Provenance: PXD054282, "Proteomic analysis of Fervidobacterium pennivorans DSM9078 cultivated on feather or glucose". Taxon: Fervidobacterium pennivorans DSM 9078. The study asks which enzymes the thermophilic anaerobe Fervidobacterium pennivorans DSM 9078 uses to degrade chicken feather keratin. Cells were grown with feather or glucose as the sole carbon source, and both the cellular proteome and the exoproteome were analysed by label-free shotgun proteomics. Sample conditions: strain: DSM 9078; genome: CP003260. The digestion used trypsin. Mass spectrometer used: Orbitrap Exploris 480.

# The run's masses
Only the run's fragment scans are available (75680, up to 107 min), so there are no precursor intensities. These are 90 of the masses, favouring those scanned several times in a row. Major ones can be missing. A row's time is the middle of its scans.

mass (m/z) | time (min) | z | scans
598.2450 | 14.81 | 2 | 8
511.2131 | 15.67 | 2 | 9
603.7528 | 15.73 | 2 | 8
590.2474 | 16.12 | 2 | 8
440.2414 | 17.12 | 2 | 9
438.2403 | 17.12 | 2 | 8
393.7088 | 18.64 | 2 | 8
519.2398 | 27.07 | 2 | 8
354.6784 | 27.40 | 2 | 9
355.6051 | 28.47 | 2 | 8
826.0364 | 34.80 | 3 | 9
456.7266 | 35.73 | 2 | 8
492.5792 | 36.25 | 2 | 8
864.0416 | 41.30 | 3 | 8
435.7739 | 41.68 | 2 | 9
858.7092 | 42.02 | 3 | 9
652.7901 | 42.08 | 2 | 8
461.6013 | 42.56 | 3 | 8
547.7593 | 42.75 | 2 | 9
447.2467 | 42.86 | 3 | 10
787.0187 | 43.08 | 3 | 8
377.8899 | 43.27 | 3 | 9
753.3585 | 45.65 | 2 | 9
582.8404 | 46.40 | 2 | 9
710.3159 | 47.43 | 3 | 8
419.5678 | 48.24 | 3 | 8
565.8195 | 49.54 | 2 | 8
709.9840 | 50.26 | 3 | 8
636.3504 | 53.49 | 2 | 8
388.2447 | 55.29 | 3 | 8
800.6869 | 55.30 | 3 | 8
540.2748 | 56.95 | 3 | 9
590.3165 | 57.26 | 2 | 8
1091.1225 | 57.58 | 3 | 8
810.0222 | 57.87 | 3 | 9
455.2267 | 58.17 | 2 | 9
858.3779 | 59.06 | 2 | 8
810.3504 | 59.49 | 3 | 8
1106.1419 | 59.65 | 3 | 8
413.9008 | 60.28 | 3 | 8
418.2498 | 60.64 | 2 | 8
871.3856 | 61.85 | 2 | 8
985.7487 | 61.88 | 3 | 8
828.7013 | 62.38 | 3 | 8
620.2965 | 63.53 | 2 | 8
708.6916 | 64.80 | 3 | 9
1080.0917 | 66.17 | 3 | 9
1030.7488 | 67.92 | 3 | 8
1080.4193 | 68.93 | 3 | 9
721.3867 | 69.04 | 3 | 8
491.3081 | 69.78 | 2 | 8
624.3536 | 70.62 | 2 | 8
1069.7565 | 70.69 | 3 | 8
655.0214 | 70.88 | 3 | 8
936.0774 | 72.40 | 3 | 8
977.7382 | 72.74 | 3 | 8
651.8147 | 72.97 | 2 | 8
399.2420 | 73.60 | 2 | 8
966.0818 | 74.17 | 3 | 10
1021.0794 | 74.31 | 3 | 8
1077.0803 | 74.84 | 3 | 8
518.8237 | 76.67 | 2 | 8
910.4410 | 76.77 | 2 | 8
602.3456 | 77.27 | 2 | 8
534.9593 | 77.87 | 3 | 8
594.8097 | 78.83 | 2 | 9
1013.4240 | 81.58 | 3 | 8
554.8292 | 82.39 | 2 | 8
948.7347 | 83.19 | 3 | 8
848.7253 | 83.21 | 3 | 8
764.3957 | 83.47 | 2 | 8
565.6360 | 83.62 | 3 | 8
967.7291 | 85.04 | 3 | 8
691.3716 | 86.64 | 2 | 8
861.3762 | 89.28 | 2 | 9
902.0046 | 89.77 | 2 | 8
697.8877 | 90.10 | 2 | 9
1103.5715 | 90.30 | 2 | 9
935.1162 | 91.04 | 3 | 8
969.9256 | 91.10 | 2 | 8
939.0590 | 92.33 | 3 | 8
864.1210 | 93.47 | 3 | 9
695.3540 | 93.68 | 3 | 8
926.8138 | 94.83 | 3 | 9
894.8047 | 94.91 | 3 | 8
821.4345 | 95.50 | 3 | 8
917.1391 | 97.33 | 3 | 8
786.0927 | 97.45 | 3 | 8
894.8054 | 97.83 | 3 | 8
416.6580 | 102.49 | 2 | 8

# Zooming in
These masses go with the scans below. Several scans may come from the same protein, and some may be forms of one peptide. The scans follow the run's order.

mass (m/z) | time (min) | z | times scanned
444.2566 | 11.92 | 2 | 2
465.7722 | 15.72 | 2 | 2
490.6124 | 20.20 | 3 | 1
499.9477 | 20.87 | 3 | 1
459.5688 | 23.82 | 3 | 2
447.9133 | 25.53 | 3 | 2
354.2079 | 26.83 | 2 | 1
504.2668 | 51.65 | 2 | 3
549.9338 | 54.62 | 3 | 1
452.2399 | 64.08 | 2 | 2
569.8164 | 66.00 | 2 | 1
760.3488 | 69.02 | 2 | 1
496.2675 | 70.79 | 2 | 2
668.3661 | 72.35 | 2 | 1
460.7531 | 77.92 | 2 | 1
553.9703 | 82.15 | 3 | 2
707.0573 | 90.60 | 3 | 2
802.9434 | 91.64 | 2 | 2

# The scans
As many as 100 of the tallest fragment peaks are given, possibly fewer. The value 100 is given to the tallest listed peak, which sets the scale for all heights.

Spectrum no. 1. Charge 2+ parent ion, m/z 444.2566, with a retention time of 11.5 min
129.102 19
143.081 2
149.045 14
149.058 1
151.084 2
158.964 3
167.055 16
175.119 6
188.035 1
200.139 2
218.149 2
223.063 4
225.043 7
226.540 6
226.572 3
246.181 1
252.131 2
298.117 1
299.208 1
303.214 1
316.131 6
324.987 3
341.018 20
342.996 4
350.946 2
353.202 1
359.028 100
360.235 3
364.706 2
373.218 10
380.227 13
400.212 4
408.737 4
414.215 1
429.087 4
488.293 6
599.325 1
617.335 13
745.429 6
Peptide call: AAKEQGKR
Reliability: 0.99
From: Methylthioribose-1-phosphate isomerase (mtnA, H9U9M0)
Peaks accounted for:
m/z 175.119: y1 +R
m/z 303.214: y2 +K
m/z 360.235: y3 +G
m/z 488.293: y4 +Q
m/z 617.335: y5 +E
m/z 745.429: y6 +K
m/z 373.218: y6 2+
m/z 408.737: y7 2+ +A
m/z 143.081: b2 +AA
m/z 599.325: y5-H2O
m/z 364.706: y6-NH3 2+

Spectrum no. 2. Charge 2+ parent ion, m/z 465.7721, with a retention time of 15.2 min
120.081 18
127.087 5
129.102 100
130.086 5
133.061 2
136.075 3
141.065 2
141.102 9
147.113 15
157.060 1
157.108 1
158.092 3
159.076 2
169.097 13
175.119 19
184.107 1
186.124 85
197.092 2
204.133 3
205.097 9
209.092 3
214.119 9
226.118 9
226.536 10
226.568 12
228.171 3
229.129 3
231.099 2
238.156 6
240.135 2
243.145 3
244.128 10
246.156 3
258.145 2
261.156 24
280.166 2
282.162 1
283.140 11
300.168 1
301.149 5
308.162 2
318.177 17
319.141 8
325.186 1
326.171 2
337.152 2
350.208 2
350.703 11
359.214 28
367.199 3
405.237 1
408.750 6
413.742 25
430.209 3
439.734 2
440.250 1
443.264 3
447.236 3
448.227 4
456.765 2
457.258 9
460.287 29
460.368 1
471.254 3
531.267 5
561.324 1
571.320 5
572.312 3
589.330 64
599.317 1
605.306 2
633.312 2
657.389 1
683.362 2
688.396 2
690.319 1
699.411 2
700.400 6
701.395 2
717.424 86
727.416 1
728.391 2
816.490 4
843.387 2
Peptide call: NVKETLAR
Reliability: 0.99
From: Methylthioribose-1-phosphate isomerase (mtnA, H9U9M0)
Peaks accounted for:
m/z 175.119: y1 +R
m/z 246.156: y2 +A
m/z 460.287: y4 +TL
m/z 589.330: y5 +E
m/z 717.424: y6 +K
m/z 359.214: y6 2+
m/z 816.490: y7 +V
m/z 408.750: y7 2+
m/z 214.119: b2 +NV
m/z 471.254: b4 +KE
m/z 157.108: y1-H2O
m/z 158.092: y1-NH3
m/z 229.129: y2-NH3
m/z 443.264: y4-NH3
m/z 571.320: y5-H2O
m/z 699.411: y6-H2O
m/z 700.400: y6-NH3
m/z 350.208: y6-H2O 2+
m/z 350.703: y6-NH3 2+
m/z 197.092: b2-NH3
m/z 325.186: b3-NH3
m/z 186.124: a2
m/z 456.765: p-H2O 2+
m/z 457.258: p-NH3 2+
m/z 228.171: int(VK)
m/z 231.099: int(ET)
m/z 240.135: int(KE-H2O)
m/z 258.145: int(KE)

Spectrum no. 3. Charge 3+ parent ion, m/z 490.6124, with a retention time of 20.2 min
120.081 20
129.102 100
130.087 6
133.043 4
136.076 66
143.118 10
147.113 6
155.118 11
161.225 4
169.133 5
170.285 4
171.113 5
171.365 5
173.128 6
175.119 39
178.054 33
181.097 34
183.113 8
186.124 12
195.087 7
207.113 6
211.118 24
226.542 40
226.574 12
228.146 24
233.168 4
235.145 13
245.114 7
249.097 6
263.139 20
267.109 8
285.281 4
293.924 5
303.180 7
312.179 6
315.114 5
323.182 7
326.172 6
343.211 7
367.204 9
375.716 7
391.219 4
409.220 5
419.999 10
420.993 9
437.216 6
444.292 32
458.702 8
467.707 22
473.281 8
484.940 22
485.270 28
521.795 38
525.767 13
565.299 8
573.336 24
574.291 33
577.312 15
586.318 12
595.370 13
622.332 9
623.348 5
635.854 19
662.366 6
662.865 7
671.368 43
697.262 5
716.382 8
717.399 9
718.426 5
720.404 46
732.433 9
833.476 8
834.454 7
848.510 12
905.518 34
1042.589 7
Peptide call: KAVEHGKFEGLVR
Reliability: 0.99
From: Methylthioribose-1-phosphate isomerase (mtnA, H9U9M0)
Peaks accounted for:
m/z 175.119: y1 +R
m/z 444.292: y4 +GLV
m/z 573.336: y5 +E
m/z 720.404: y6 +F
m/z 848.510: y7 +K
m/z 905.518: y8 +G
m/z 1042.589: y9 +H
m/z 521.795: y9 2+
m/z 586.318: y10 2+ +E
m/z 635.854: y11 2+ +V
m/z 671.368: y12 2+ +A
m/z 622.332: b6
m/z 375.716: b7 2+ +K
m/z 577.312: y10-H2O 2+
m/z 662.366: y12-H2O 2+
m/z 183.113: b2-NH3
m/z 367.204: b7-NH3 2+
m/z 484.940: p-NH3 3+
m/z 323.182: int(HGK)
m/z 437.216: int(AVEH)
m/z 120.081: immonium F
m/z 485.270: p-NH3 3+ M+1
m/z 662.865: y12-H2O 2+ M+1

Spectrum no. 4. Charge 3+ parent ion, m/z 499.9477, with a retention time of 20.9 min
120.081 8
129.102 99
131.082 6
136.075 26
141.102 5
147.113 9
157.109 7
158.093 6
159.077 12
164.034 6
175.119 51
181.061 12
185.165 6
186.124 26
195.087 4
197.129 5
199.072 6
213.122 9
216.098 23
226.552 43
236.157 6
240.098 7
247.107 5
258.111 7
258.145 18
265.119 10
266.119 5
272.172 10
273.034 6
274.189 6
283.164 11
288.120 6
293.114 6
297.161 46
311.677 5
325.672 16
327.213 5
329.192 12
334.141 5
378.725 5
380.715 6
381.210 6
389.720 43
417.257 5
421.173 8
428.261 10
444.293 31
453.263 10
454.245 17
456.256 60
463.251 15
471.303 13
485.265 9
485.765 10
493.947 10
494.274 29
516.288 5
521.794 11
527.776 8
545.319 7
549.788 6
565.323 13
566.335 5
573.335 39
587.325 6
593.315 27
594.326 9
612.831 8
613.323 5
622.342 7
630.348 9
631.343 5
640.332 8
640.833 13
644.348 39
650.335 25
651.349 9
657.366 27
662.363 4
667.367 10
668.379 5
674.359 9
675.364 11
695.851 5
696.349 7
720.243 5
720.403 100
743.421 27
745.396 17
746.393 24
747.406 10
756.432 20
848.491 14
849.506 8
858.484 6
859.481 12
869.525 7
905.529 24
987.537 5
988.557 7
Peptide call: RAVEHGKFEGLVR
Reliability: 0.99
From: a variant or close relative of Methylthioribose-1-phosphate isomerase (mtnA, H9U9M0)
Peaks accounted for:
m/z 175.119: y1 +R
m/z 274.189: y2 +V
m/z 444.293: y4 +GL
m/z 573.335: y5 +E
m/z 720.403: y6 +F
m/z 848.491: y7 +K
m/z 905.529: y8 +G
m/z 453.263: y8 2+
m/z 521.794: y9 2+ +H
m/z 327.213: b3 +RAV
m/z 456.256: b4 +E
m/z 593.315: b5 +H
m/z 297.161: b5 2+
m/z 650.335: b6 +G
m/z 325.672: b6 2+
m/z 389.720: b7 2+ +K
m/z 463.251: b8 2+ +F
m/z 527.776: b9 2+ +E
m/z 612.831: b11 2+ +GL
m/z 662.363: b12 2+ +V
m/z 157.109: y1-H2O
m/z 158.093: y1-NH3
m/z 380.715: b7-H2O 2+
m/z 381.210: b7-NH3 2+
m/z 454.245: b8-H2O 2+
m/z 428.261: a4
m/z 565.323: a5
m/z 622.342: a6
m/z 493.947: p-H2O 3+
m/z 494.274: p-NH3 3+
m/z 186.124: int(GK)
m/z 195.087: int(HG)
m/z 334.141: int(FEG)
m/z 120.081: immonium F

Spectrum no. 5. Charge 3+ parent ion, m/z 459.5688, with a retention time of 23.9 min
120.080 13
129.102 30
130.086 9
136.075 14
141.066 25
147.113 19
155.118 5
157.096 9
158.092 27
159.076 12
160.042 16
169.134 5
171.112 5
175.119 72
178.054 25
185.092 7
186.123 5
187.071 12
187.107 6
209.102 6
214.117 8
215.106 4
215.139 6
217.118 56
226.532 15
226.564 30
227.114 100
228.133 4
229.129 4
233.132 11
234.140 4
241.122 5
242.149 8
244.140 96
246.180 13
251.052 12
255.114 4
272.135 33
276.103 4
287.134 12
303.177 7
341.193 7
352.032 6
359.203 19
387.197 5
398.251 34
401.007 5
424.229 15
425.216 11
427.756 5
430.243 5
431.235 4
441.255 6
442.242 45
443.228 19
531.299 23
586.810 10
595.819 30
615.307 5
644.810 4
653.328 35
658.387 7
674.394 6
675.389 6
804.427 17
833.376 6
Peptide call: ADETRPYLQGAR
Reliability: 0.99
From: Methylthioribose-1-phosphate isomerase (mtnA, H9U9M0)
Peaks accounted for:
m/z 175.119: y1 +R
m/z 303.177: y3 +GA
m/z 431.235: y4 +Q
m/z 804.427: y7 +PYL
m/z 531.299: y9 2+ +TR
m/z 595.819: y10 2+ +E
m/z 653.328: y11 2+ +D
m/z 187.071: b2 +AD
m/z 287.134: b5 2+ +ETR
m/z 833.376: b7 +PY
m/z 158.092: y1-NH3
m/z 229.129: y2-NH3
m/z 586.810: y10-H2O 2+
m/z 644.810: y11-NH3 2+
m/z 159.076: a2
m/z 387.197: int(ETR)
m/z 136.075: immonium Y

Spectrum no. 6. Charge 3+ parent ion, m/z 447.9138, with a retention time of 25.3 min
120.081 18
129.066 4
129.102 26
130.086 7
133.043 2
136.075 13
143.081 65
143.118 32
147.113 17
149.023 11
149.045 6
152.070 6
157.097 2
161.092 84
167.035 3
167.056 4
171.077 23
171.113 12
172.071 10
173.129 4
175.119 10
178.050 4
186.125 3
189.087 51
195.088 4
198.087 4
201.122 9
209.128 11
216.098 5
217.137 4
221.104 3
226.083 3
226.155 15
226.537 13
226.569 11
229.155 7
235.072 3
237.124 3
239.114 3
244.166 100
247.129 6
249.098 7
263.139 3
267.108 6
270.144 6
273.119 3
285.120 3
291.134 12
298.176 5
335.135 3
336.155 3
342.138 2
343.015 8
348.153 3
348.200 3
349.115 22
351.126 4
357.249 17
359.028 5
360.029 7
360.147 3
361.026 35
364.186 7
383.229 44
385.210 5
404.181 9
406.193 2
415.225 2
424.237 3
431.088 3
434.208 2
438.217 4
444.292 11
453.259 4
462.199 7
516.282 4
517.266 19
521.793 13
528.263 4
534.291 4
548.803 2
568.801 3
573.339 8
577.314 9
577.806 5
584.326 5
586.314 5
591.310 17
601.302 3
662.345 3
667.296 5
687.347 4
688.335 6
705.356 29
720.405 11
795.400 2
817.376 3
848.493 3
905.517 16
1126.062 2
Compared with scan 3, the neutral mass is about 128.10 Da lighter. The peaks in common include scan 3's y1, y4, y5, y6, y7, y8, y9 2+ and y10 2+.
Peptide call: AVEHGKFEGLVR
Reliability: 0.99
From: Methylthioribose-1-phosphate isomerase (mtnA, H9U9M0)
Peaks accounted for:
m/z 175.119: y1 +R
m/z 444.292: y4 +GLV
m/z 573.339: y5 +E
m/z 720.405: y6 +F
m/z 848.493: y7 +K
m/z 905.517: y8 +G
m/z 453.259: y8 2+
m/z 521.793: y9 2+ +H
m/z 348.200: y9 3+
m/z 586.314: y10 2+ +E
m/z 424.237: y11 3+ +V
m/z 171.113: b2 +AV
m/z 577.314: y10-H2O 2+
m/z 577.806: y10-NH3 2+
m/z 143.118: a2
m/z 120.081: immonium F

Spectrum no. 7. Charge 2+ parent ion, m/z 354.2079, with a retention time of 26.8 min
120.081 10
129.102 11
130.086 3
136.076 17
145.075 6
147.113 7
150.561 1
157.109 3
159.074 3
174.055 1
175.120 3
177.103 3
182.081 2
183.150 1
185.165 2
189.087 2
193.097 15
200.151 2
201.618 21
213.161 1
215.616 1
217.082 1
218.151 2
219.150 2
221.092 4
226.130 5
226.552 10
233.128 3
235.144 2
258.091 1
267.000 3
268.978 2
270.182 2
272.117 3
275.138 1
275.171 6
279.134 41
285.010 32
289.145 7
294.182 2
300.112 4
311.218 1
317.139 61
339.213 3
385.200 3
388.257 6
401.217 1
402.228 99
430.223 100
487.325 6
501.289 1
Peptide call: GYVLGAK
Reliability: 0.75
From: Methylthioribose-1-phosphate isomerase (mtnA, H9U9M0), if the peptide is right
Peaks accounted for:
m/z 147.113: y1 +K
m/z 218.151: y2 +A
m/z 275.171: y3 +G
m/z 388.257: y4 +L
m/z 487.325: y5 +V
m/z 221.092: b2 +GY
m/z 129.102: y1-H2O
m/z 130.086: y1-NH3
m/z 193.097: a2
m/z 136.076: immonium Y

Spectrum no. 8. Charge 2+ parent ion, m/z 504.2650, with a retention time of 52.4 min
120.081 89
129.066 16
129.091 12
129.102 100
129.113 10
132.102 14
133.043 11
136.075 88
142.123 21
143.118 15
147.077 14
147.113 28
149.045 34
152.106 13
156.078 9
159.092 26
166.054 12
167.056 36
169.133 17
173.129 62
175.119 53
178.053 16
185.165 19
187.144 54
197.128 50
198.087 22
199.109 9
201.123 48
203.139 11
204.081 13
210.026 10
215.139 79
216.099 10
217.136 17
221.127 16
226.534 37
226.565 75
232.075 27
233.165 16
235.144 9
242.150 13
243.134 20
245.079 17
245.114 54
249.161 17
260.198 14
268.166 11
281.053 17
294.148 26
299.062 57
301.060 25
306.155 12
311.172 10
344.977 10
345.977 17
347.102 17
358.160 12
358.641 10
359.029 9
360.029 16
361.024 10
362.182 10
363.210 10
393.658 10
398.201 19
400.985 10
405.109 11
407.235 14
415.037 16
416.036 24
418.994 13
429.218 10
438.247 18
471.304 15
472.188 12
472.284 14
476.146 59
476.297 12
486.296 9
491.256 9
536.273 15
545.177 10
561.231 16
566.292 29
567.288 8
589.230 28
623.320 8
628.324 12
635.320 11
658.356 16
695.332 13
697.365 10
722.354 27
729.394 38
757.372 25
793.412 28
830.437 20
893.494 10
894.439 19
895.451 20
Peptide call: LTAWELM(+15.99)K
Reliability: 0.99
From: Methylthioribose-1-phosphate isomerase (mtnA, H9U9M0)
Peaks accounted for:
m/z 147.113: y1 +K
m/z 294.148: y2 +M(+15.99)
m/z 407.235: y3 +L
m/z 536.273: y4 +E
m/z 722.354: y5 +W
m/z 894.439: y7 +TA
m/z 215.139: b2 +LT
m/z 129.102: y1-H2O
m/z 658.356: y5-CH4SO
m/z 729.394: y6-CH4SO
m/z 830.437: y7-CH4SO
m/z 197.128: b2-H2O
m/z 268.166: b3-H2O
m/z 187.144: a2
m/z 159.092: immonium W

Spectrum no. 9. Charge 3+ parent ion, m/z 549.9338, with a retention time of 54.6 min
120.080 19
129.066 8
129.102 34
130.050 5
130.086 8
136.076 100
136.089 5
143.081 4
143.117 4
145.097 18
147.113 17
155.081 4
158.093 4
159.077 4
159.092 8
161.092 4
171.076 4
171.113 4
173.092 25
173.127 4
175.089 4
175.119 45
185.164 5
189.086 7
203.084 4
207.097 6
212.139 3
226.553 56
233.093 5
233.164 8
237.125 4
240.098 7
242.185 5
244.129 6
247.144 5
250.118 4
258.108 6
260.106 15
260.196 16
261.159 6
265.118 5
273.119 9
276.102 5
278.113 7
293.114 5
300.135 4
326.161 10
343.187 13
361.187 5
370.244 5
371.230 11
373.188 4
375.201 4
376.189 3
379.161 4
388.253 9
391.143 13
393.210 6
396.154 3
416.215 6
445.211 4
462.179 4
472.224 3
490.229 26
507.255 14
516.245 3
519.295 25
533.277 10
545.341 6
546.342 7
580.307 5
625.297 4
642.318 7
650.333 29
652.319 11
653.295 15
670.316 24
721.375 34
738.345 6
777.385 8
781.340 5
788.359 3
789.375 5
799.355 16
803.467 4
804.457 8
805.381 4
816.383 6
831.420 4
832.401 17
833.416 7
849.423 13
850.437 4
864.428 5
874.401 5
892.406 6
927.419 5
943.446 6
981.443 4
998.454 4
Peptide call: KTYNYEQAMMQLK
Reliability: 0.99
From: Methylthioribose-1-phosphate isomerase (mtnA, H9U9M0)
Peaks accounted for:
m/z 147.113: y1 +K
m/z 260.196: y2 +L
m/z 388.253: y3 +Q
m/z 519.295: y4 +M
m/z 650.333: y5 +M
m/z 721.375: y6 +A
m/z 361.187: y6 2+
m/z 849.423: y7 +Q
m/z 393.210: b3 +KTY
m/z 507.255: b4 +N
m/z 670.316: b5 +Y
m/z 799.355: b6 +E
m/z 927.419: b7 +Q
m/z 998.454: b8 +A
m/z 129.102: y1-H2O
m/z 130.086: y1-NH3
m/z 242.185: y2-H2O
m/z 370.244: y3-H2O
m/z 371.230: y3-NH3
m/z 832.401: y7-NH3
m/z 212.139: b2-H2O
m/z 375.201: b3-H2O
m/z 376.189: b3-NH3
m/z 490.229: b4-NH3
m/z 653.295: b5-NH3
m/z 781.340: b6-H2O
m/z 981.443: b8-NH3
m/z 642.318: a5
m/z 175.089: int(AM-CO)
m/z 203.084: int(AM)
m/z 237.125: int(TY-CO)
m/z 240.098: int(EQ-H2O)
m/z 250.118: int(YN-CO)
m/z 258.108: int(EQ)
m/z 260.106: int(MQ)
m/z 265.118: int(TY)
m/z 278.113: int(YN)
m/z 293.114: int(YE)
m/z 373.188: int(MQL)
m/z 379.161: int(TYN)
m/z 391.143: int(MMQ)
m/z 462.179: int(QAMM)
m/z 136.076: immonium Y

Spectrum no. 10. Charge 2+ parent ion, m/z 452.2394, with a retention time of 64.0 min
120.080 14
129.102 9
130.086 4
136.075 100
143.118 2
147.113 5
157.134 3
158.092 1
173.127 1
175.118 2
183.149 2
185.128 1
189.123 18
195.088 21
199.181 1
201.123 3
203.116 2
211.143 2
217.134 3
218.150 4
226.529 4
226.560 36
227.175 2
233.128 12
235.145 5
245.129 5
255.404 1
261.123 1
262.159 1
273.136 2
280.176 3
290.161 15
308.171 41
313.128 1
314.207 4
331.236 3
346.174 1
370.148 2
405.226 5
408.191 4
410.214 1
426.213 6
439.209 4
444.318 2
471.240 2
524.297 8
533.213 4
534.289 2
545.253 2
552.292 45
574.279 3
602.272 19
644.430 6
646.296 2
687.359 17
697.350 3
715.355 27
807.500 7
Peptide call: HGIPFYVA
Reliability: 0.95
From: Methylthioribose-1-phosphate isomerase (mtnA, H9U9M0)
Peaks accounted for:
m/z 189.123: y2 +VA
m/z 195.088: b2 +HG
m/z 308.171: b3 +I
m/z 405.226: b4 +P
m/z 203.116: b4 2+
m/z 552.292: b5 +F
m/z 715.355: b6 +Y
m/z 290.161: b3-H2O
m/z 697.350: b6-H2O
m/z 280.176: a3
m/z 524.297: a5
m/z 687.359: a6
m/z 183.149: int(IP-CO)
m/z 211.143: int(IP)
m/z 217.134: int(PF-CO)
m/z 245.129: int(PF)
m/z 408.191: int(PFY)
m/z 120.080: immonium F
m/z 136.075: immonium Y

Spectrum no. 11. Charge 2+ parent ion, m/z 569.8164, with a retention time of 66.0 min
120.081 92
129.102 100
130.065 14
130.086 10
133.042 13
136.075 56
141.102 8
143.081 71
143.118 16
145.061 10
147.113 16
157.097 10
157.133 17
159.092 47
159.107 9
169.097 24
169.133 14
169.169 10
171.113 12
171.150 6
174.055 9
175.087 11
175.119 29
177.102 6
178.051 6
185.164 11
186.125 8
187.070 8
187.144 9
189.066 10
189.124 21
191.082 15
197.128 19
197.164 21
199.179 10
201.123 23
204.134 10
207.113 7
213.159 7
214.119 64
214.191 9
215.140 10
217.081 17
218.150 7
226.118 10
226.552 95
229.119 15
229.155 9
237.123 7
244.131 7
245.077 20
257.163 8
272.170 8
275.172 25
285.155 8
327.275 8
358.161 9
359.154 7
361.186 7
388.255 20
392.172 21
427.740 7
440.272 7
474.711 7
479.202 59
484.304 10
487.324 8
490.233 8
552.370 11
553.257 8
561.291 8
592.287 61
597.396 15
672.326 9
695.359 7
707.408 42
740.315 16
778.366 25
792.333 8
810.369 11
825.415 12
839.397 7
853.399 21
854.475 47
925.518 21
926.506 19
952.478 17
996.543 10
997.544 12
Peptide call: AAAAFGYVLGAK
Reliability: 0.99
From: Methylthioribose-1-phosphate isomerase (mtnA, H9U9M0)
Peaks accounted for:
m/z 147.113: y1 +K
m/z 218.150: y2 +A
m/z 275.172: y3 +G
m/z 388.255: y4 +L
m/z 487.324: y5 +V
m/z 707.408: y7 +GY
m/z 854.475: y8 +F
m/z 427.740: y8 2+
m/z 925.518: y9 +A
m/z 996.543: y10 +A
m/z 143.081: b2 +AA
m/z 214.119: b3 +A
m/z 285.155: b4 +A
m/z 129.102: y1-H2O
m/z 130.086: y1-NH3
m/z 201.123: y2-NH3
m/z 257.163: y3-H2O
m/z 186.125: a3
m/z 361.186: int(AAAF)
m/z 120.081: immonium F
m/z 136.075: immonium Y
m/z 997.544: y10 M+1

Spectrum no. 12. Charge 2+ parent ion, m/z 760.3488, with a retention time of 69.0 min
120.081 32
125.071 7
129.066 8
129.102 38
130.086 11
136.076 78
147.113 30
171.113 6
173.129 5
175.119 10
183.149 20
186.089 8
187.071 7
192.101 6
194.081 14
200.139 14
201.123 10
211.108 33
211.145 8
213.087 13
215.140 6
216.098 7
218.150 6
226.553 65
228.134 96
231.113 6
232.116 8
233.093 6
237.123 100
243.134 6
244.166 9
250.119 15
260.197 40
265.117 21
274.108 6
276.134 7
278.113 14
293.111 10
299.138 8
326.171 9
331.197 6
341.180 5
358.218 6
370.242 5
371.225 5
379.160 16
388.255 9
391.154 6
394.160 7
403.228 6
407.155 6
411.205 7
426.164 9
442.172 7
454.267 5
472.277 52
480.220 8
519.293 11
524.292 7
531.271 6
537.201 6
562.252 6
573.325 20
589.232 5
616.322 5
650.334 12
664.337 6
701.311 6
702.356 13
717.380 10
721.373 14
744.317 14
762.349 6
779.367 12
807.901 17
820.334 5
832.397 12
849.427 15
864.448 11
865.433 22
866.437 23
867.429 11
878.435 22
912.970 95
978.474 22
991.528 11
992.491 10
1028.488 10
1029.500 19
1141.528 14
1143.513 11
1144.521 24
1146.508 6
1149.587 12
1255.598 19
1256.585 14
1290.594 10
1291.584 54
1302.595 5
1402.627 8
Relative to scan 9, the neutral mass is about 128.10 Da lighter. Shared peaks include that scan's y1, y2, y3, y4, y5, y6 and y7. Moved by the same mass: scan 9's b3 to 265.117 (b2 here), b4 to 379.160 (b3 here).
Peptide call: TYNYEQAMMQLK
Reliability: 0.99
From: Methylthioribose-1-phosphate isomerase (mtnA, H9U9M0)
Peaks accounted for:
m/z 147.113: y1 +K
m/z 260.197: y2 +L
m/z 388.255: y3 +Q
m/z 519.293: y4 +M
m/z 650.334: y5 +M
m/z 721.373: y6 +A
m/z 849.427: y7 +Q
m/z 978.474: y8 +E
m/z 1141.528: y9 +Y
m/z 265.117: b2 +TY
m/z 379.160: b3 +N
m/z 129.102: y1-H2O
m/z 130.086: y1-NH3
m/z 370.242: y3-H2O
m/z 371.225: y3-NH3
m/z 832.397: y7-NH3
m/z 701.311: y11-NH3 2+
m/z 237.123: a2
m/z 407.155: int(NYE)
m/z 136.076: immonium Y
Another precursor seems to contribute: VQFDYYETPDLK, 2+, precursor 759.36. Ions: b2 228.134, y4 472.277, y5 573.325, y7 865.433, y8 1028.488, y9 1143.513, y10 1290.594

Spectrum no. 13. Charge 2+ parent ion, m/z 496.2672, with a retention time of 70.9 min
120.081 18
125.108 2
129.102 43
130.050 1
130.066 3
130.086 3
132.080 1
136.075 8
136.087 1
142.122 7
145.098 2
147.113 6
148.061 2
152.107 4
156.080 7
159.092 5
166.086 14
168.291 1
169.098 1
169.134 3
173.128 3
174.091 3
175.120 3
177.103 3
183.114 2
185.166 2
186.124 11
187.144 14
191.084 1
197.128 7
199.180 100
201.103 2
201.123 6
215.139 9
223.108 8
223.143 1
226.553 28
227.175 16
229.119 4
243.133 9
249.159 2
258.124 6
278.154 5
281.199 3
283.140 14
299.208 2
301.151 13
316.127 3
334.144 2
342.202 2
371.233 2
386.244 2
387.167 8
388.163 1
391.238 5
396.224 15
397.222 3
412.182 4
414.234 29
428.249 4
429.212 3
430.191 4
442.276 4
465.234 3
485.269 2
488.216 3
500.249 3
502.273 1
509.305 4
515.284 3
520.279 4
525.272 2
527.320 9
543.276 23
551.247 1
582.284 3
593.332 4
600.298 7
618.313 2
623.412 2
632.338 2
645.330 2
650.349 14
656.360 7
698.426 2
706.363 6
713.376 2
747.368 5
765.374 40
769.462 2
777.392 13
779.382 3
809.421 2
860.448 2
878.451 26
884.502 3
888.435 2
Against scan 8, this peptide measures about 16.00 Da lighter. The peaks in common include that scan's b2 and y1. Moved by the same mass: that scan's y2 to 278.154, y3 to 391.238, y4 to 520.279, y5 to 706.363, y7 to 878.451.
Peptide call: LTAWELMK
Reliability: 0.99
From: Methylthioribose-1-phosphate isomerase (mtnA, H9U9M0)
Peaks accounted for:
m/z 147.113: y1 +K
m/z 278.154: y2 +M
m/z 391.238: y3 +L
m/z 520.279: y4 +E
m/z 706.363: y5 +W
m/z 777.392: y6 +A
m/z 878.451: y7 +T
m/z 215.139: b2 +LT
m/z 129.102: y1-H2O
m/z 130.086: y1-NH3
m/z 502.273: y4-H2O
m/z 860.448: y7-H2O
m/z 197.128: b2-H2O
m/z 187.144: a2
m/z 159.092: immonium W

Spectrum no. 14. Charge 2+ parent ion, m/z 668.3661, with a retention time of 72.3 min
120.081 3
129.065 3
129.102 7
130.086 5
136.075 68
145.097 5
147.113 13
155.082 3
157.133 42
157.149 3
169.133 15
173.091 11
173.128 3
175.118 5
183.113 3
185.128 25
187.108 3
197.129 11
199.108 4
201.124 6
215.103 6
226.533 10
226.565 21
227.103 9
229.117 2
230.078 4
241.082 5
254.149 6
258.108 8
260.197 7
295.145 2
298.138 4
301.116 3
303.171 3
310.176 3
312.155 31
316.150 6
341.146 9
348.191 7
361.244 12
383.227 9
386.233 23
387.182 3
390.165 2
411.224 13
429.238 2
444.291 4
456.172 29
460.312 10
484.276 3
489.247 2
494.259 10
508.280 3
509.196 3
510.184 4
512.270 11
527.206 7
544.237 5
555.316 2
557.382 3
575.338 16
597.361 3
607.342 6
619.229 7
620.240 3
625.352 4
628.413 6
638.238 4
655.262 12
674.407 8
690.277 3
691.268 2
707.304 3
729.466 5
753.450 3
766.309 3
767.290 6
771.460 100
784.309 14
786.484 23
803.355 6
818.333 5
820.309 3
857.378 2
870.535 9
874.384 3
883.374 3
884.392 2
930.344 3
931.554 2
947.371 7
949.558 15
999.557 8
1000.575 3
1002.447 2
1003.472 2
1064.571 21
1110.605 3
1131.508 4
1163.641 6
Peptide call: ATVDYGTALGVLR
Reliability: 0.98
From: Methylthioribose-1-phosphate isomerase (mtnA, H9U9M0)
Peaks accounted for:
m/z 175.118: y1 +R
m/z 444.291: y4 +GVL
m/z 557.382: y5 +L
m/z 628.413: y6 +A
m/z 729.466: y7 +T
m/z 786.484: y8 +G
m/z 1064.571: y10 +DY
m/z 1163.641: y11 +V
m/z 173.091: b2 +AT
m/z 387.182: b4 +VD
m/z 155.082: b2-H2O
m/z 254.149: b3-H2O
m/z 145.097: a2
m/z 298.138: int(TVD-H2O)
m/z 316.150: int(TVD)
m/z 136.075: immonium Y

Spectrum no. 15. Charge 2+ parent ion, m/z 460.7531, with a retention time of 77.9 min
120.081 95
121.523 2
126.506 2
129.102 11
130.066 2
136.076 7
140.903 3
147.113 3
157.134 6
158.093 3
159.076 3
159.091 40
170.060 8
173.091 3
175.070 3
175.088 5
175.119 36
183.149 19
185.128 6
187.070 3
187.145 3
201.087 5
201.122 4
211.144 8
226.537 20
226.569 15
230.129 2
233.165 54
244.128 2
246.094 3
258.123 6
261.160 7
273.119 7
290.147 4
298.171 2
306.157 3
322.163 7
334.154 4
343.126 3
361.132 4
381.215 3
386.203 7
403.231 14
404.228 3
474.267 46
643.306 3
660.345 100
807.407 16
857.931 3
Peptide call: LFWALDR
Reliability: 0.99
From: Methylthioribose-1-phosphate isomerase (mtnA, H9U9M0)
Peaks accounted for:
m/z 175.119: y1 +R
m/z 290.147: y2 +D
m/z 403.231: y3 +L
m/z 474.267: y4 +A
m/z 660.345: y5 +W
m/z 807.407: y6 +F
m/z 261.160: b2 +LF
m/z 158.093: y1-NH3
m/z 273.119: y2-NH3
m/z 386.203: y3-NH3
m/z 322.163: y5-NH3 2+
m/z 233.165: a2
m/z 157.134: int(AL-CO)
m/z 185.128: int(AL)
m/z 230.129: int(WA-CO)
m/z 258.123: int(WA)
m/z 334.154: int(FW)
m/z 120.081: immonium F
m/z 159.091: immonium W

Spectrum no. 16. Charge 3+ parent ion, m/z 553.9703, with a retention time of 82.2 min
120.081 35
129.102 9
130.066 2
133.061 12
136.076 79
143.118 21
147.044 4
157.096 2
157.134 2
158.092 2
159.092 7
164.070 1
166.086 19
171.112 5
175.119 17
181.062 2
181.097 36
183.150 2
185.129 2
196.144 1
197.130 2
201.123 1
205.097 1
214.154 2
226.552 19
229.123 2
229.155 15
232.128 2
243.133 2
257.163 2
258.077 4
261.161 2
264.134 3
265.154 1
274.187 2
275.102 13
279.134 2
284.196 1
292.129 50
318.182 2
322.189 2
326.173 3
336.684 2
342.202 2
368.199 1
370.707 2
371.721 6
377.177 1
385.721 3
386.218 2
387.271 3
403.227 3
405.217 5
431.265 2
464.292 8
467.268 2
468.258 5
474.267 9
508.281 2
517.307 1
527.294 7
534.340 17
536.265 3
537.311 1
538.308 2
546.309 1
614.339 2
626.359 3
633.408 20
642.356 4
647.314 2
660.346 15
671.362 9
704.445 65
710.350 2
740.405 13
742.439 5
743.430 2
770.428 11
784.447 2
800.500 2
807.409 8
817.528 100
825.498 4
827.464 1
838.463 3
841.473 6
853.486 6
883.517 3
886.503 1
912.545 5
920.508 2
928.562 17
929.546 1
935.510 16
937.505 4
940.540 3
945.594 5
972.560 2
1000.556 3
Compared with scan 15, this peptide measures about 739.40 Da heavier. Shared peaks include scan 15's y1, y3, y4, y5 and y6. Moved by the same mass: scan 15's b2 to 1000.556 (b9 here).
Peptide call: TRPTAVNLFWALDR
Reliability: 0.99
From: Methylthioribose-1-phosphate isomerase (mtnA, H9U9M0)
Peaks accounted for:
m/z 175.119: y1 +R
m/z 403.227: y3 +LD
m/z 474.267: y4 +A
m/z 660.346: y5 +W
m/z 807.409: y6 +F
m/z 920.508: y7 +L
m/z 468.258: y12 3+
m/z 527.294: b5
m/z 626.359: b6 +V
m/z 740.405: b7 +N
m/z 370.707: b7 2+
m/z 853.486: b8 +L
m/z 1000.556: b9 +F
m/z 158.092: y1-NH3
m/z 229.123: y4-NH3 2+
m/z 825.498: a8
m/z 972.560: a9
m/z 120.081: immonium F
m/z 159.092: immonium W
Another precursor seems to contribute: YQIAVFLVR, 2+, precursor 554.83. Ions: y2 274.187, b2 292.129, y3 387.271, y4 534.340, y5 633.408, y6 704.445, y7 817.528

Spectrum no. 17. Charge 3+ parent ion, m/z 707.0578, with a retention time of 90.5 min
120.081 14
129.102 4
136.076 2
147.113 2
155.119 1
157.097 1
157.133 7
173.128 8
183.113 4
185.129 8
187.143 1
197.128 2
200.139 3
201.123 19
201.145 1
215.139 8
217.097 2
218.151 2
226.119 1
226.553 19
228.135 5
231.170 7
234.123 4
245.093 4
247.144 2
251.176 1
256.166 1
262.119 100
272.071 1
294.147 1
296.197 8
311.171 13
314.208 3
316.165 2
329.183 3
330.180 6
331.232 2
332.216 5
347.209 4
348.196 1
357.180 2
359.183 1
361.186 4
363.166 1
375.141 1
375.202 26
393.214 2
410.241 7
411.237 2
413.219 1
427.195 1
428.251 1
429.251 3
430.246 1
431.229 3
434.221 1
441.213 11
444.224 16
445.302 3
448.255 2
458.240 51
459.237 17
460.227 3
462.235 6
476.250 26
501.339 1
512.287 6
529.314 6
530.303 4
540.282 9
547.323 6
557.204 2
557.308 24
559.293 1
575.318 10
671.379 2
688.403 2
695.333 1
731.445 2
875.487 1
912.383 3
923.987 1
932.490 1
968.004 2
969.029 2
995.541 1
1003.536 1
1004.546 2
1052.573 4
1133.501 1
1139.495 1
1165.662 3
Peptide call: IAANGDVANKIGTYMVAVLAK
Reliability: 0.90
From: Methylthioribose-1-phosphate isomerase (mtnA, H9U9M0)
Peaks accounted for:
m/z 147.113: y1 +K
m/z 218.151: y2 +A
m/z 331.232: y3 +L
m/z 501.339: y5 +AV
m/z 251.176: y5 2+
m/z 731.445: y7 +MV
m/z 995.541: y9 +TY
m/z 1052.573: y10 +G
m/z 1165.662: y11 +I
m/z 875.487: y17 2+
m/z 932.490: y18 2+ +N
m/z 968.004: y19 2+ +A
m/z 1003.536: y20 2+ +A
m/z 185.129: b2 +IA
m/z 256.166: b3 +A
m/z 129.102: y1-H2O
m/z 200.139: y2-H2O
m/z 201.123: y2-NH3
m/z 314.208: y3-NH3
m/z 923.987: y18-NH3 2+
m/z 695.333: b8-NH3
m/z 157.133: a2
m/z 136.076: immonium Y

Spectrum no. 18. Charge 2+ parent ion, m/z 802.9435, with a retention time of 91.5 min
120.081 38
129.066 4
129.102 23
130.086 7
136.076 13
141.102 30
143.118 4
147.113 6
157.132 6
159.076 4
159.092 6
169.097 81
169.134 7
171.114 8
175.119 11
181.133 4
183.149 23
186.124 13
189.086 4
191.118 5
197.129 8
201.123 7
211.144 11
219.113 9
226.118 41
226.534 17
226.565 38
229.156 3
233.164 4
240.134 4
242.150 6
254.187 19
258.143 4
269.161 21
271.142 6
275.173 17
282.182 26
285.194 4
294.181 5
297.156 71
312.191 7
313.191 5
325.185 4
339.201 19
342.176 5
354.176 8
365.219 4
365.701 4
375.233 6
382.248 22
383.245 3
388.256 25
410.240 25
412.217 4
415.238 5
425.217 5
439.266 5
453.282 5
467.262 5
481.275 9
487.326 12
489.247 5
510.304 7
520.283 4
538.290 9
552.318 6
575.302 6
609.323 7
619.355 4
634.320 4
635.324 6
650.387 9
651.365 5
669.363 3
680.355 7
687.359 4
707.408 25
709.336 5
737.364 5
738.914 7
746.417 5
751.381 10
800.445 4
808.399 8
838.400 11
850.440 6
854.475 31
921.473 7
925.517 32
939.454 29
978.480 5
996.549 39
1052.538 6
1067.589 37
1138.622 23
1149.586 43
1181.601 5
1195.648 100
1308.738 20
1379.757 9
Relative to scan 11, this peptide measures about 466.25 Da heavier. The peaks in common include that scan's y1, y3, y4, y5, y7, y8, y9 and y10.
Peptide call: GAPAIGAAAAFGYVLGAK
Reliability: 0.99
From: Methylthioribose-1-phosphate isomerase (mtnA, H9U9M0)
Peaks accounted for:
m/z 147.113: y1 +K
m/z 275.173: y3 +GA
m/z 388.256: y4 +L
m/z 487.326: y5 +V
m/z 650.387: y6 +Y
m/z 707.408: y7 +G
m/z 854.475: y8 +F
m/z 925.517: y9 +A
m/z 996.549: y10 +A
m/z 1067.589: y11 +A
m/z 1138.622: y12 +A
m/z 1195.648: y13 +G
m/z 1308.738: y14 +I
m/z 1379.757: y15 +A
m/z 738.914: y16 2+ +P
m/z 129.066: b2 +GA
m/z 226.118: b3 +P
m/z 297.156: b4 +A
m/z 410.240: b5 +I
m/z 467.262: b6 +G
m/z 129.102: y1-H2O
m/z 130.086: y1-NH3
m/z 201.123: y2-NH3
m/z 258.143: y3-NH3
m/z 520.283: b7-H2O
m/z 269.161: a4
m/z 382.248: a5
m/z 439.266: a6
m/z 141.102: int(AP-CO)
m/z 143.118: int(IG-CO)
m/z 169.097: int(AP)
m/z 171.114: int(IG)
m/z 191.118: int(AF-CO)
m/z 219.113: int(AF)
m/z 240.134: int(APA)
m/z 242.150: int(AIG)
m/z 271.142: int(GAAA)
m/z 282.182: int(PAI)
m/z 339.201: int(PAIG)
m/z 481.275: int(PAIGAA)
m/z 120.081: immonium F
m/z 136.076: immonium Y

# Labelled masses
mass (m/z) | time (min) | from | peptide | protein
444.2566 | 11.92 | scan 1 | AAKEQGKR | mtnA
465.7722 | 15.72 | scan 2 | NVKETLAR | mtnA
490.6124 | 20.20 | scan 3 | KAVEHGKFEGLVR | mtnA
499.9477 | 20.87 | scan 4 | RAVEHGKFEGLVR | a variant or close relative of mtnA
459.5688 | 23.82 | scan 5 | ADETRPYLQGAR | mtnA
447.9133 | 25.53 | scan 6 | AVEHGKFEGLVR | mtnA
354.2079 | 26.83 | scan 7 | GYVLGAK (uncertain) | mtnA, if the peptide is right
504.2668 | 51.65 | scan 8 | LTAWELM(+15.99)K | mtnA
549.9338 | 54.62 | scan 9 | KTYNYEQAMMQLK | mtnA
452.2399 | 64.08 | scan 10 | HGIPFYVA | mtnA
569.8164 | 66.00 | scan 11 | AAAAFGYVLGAK | mtnA
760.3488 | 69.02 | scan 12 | TYNYEQAMMQLK | mtnA
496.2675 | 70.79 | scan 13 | LTAWELMK | mtnA
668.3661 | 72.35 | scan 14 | ATVDYGTALGVLR | mtnA
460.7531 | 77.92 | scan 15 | LFWALDR | mtnA
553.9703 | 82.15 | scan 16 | TRPTAVNLFWALDR | mtnA
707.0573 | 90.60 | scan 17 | IAANGDVANKIGTYMVAVLAK | mtnA
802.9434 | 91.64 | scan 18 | GAPAIGAAAAFGYVLGAK | mtnA

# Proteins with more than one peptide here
- Scans 1, 2, 3, 4, 5, 6, 8, 9, 10, 11, 12, 13, 14, 15, 16, 17 and 18: 16 peptides of Methylthioribose-1-phosphate isomerase (mtnA, H9U9M0) or of its close relatives. Scan 7 may belong here too.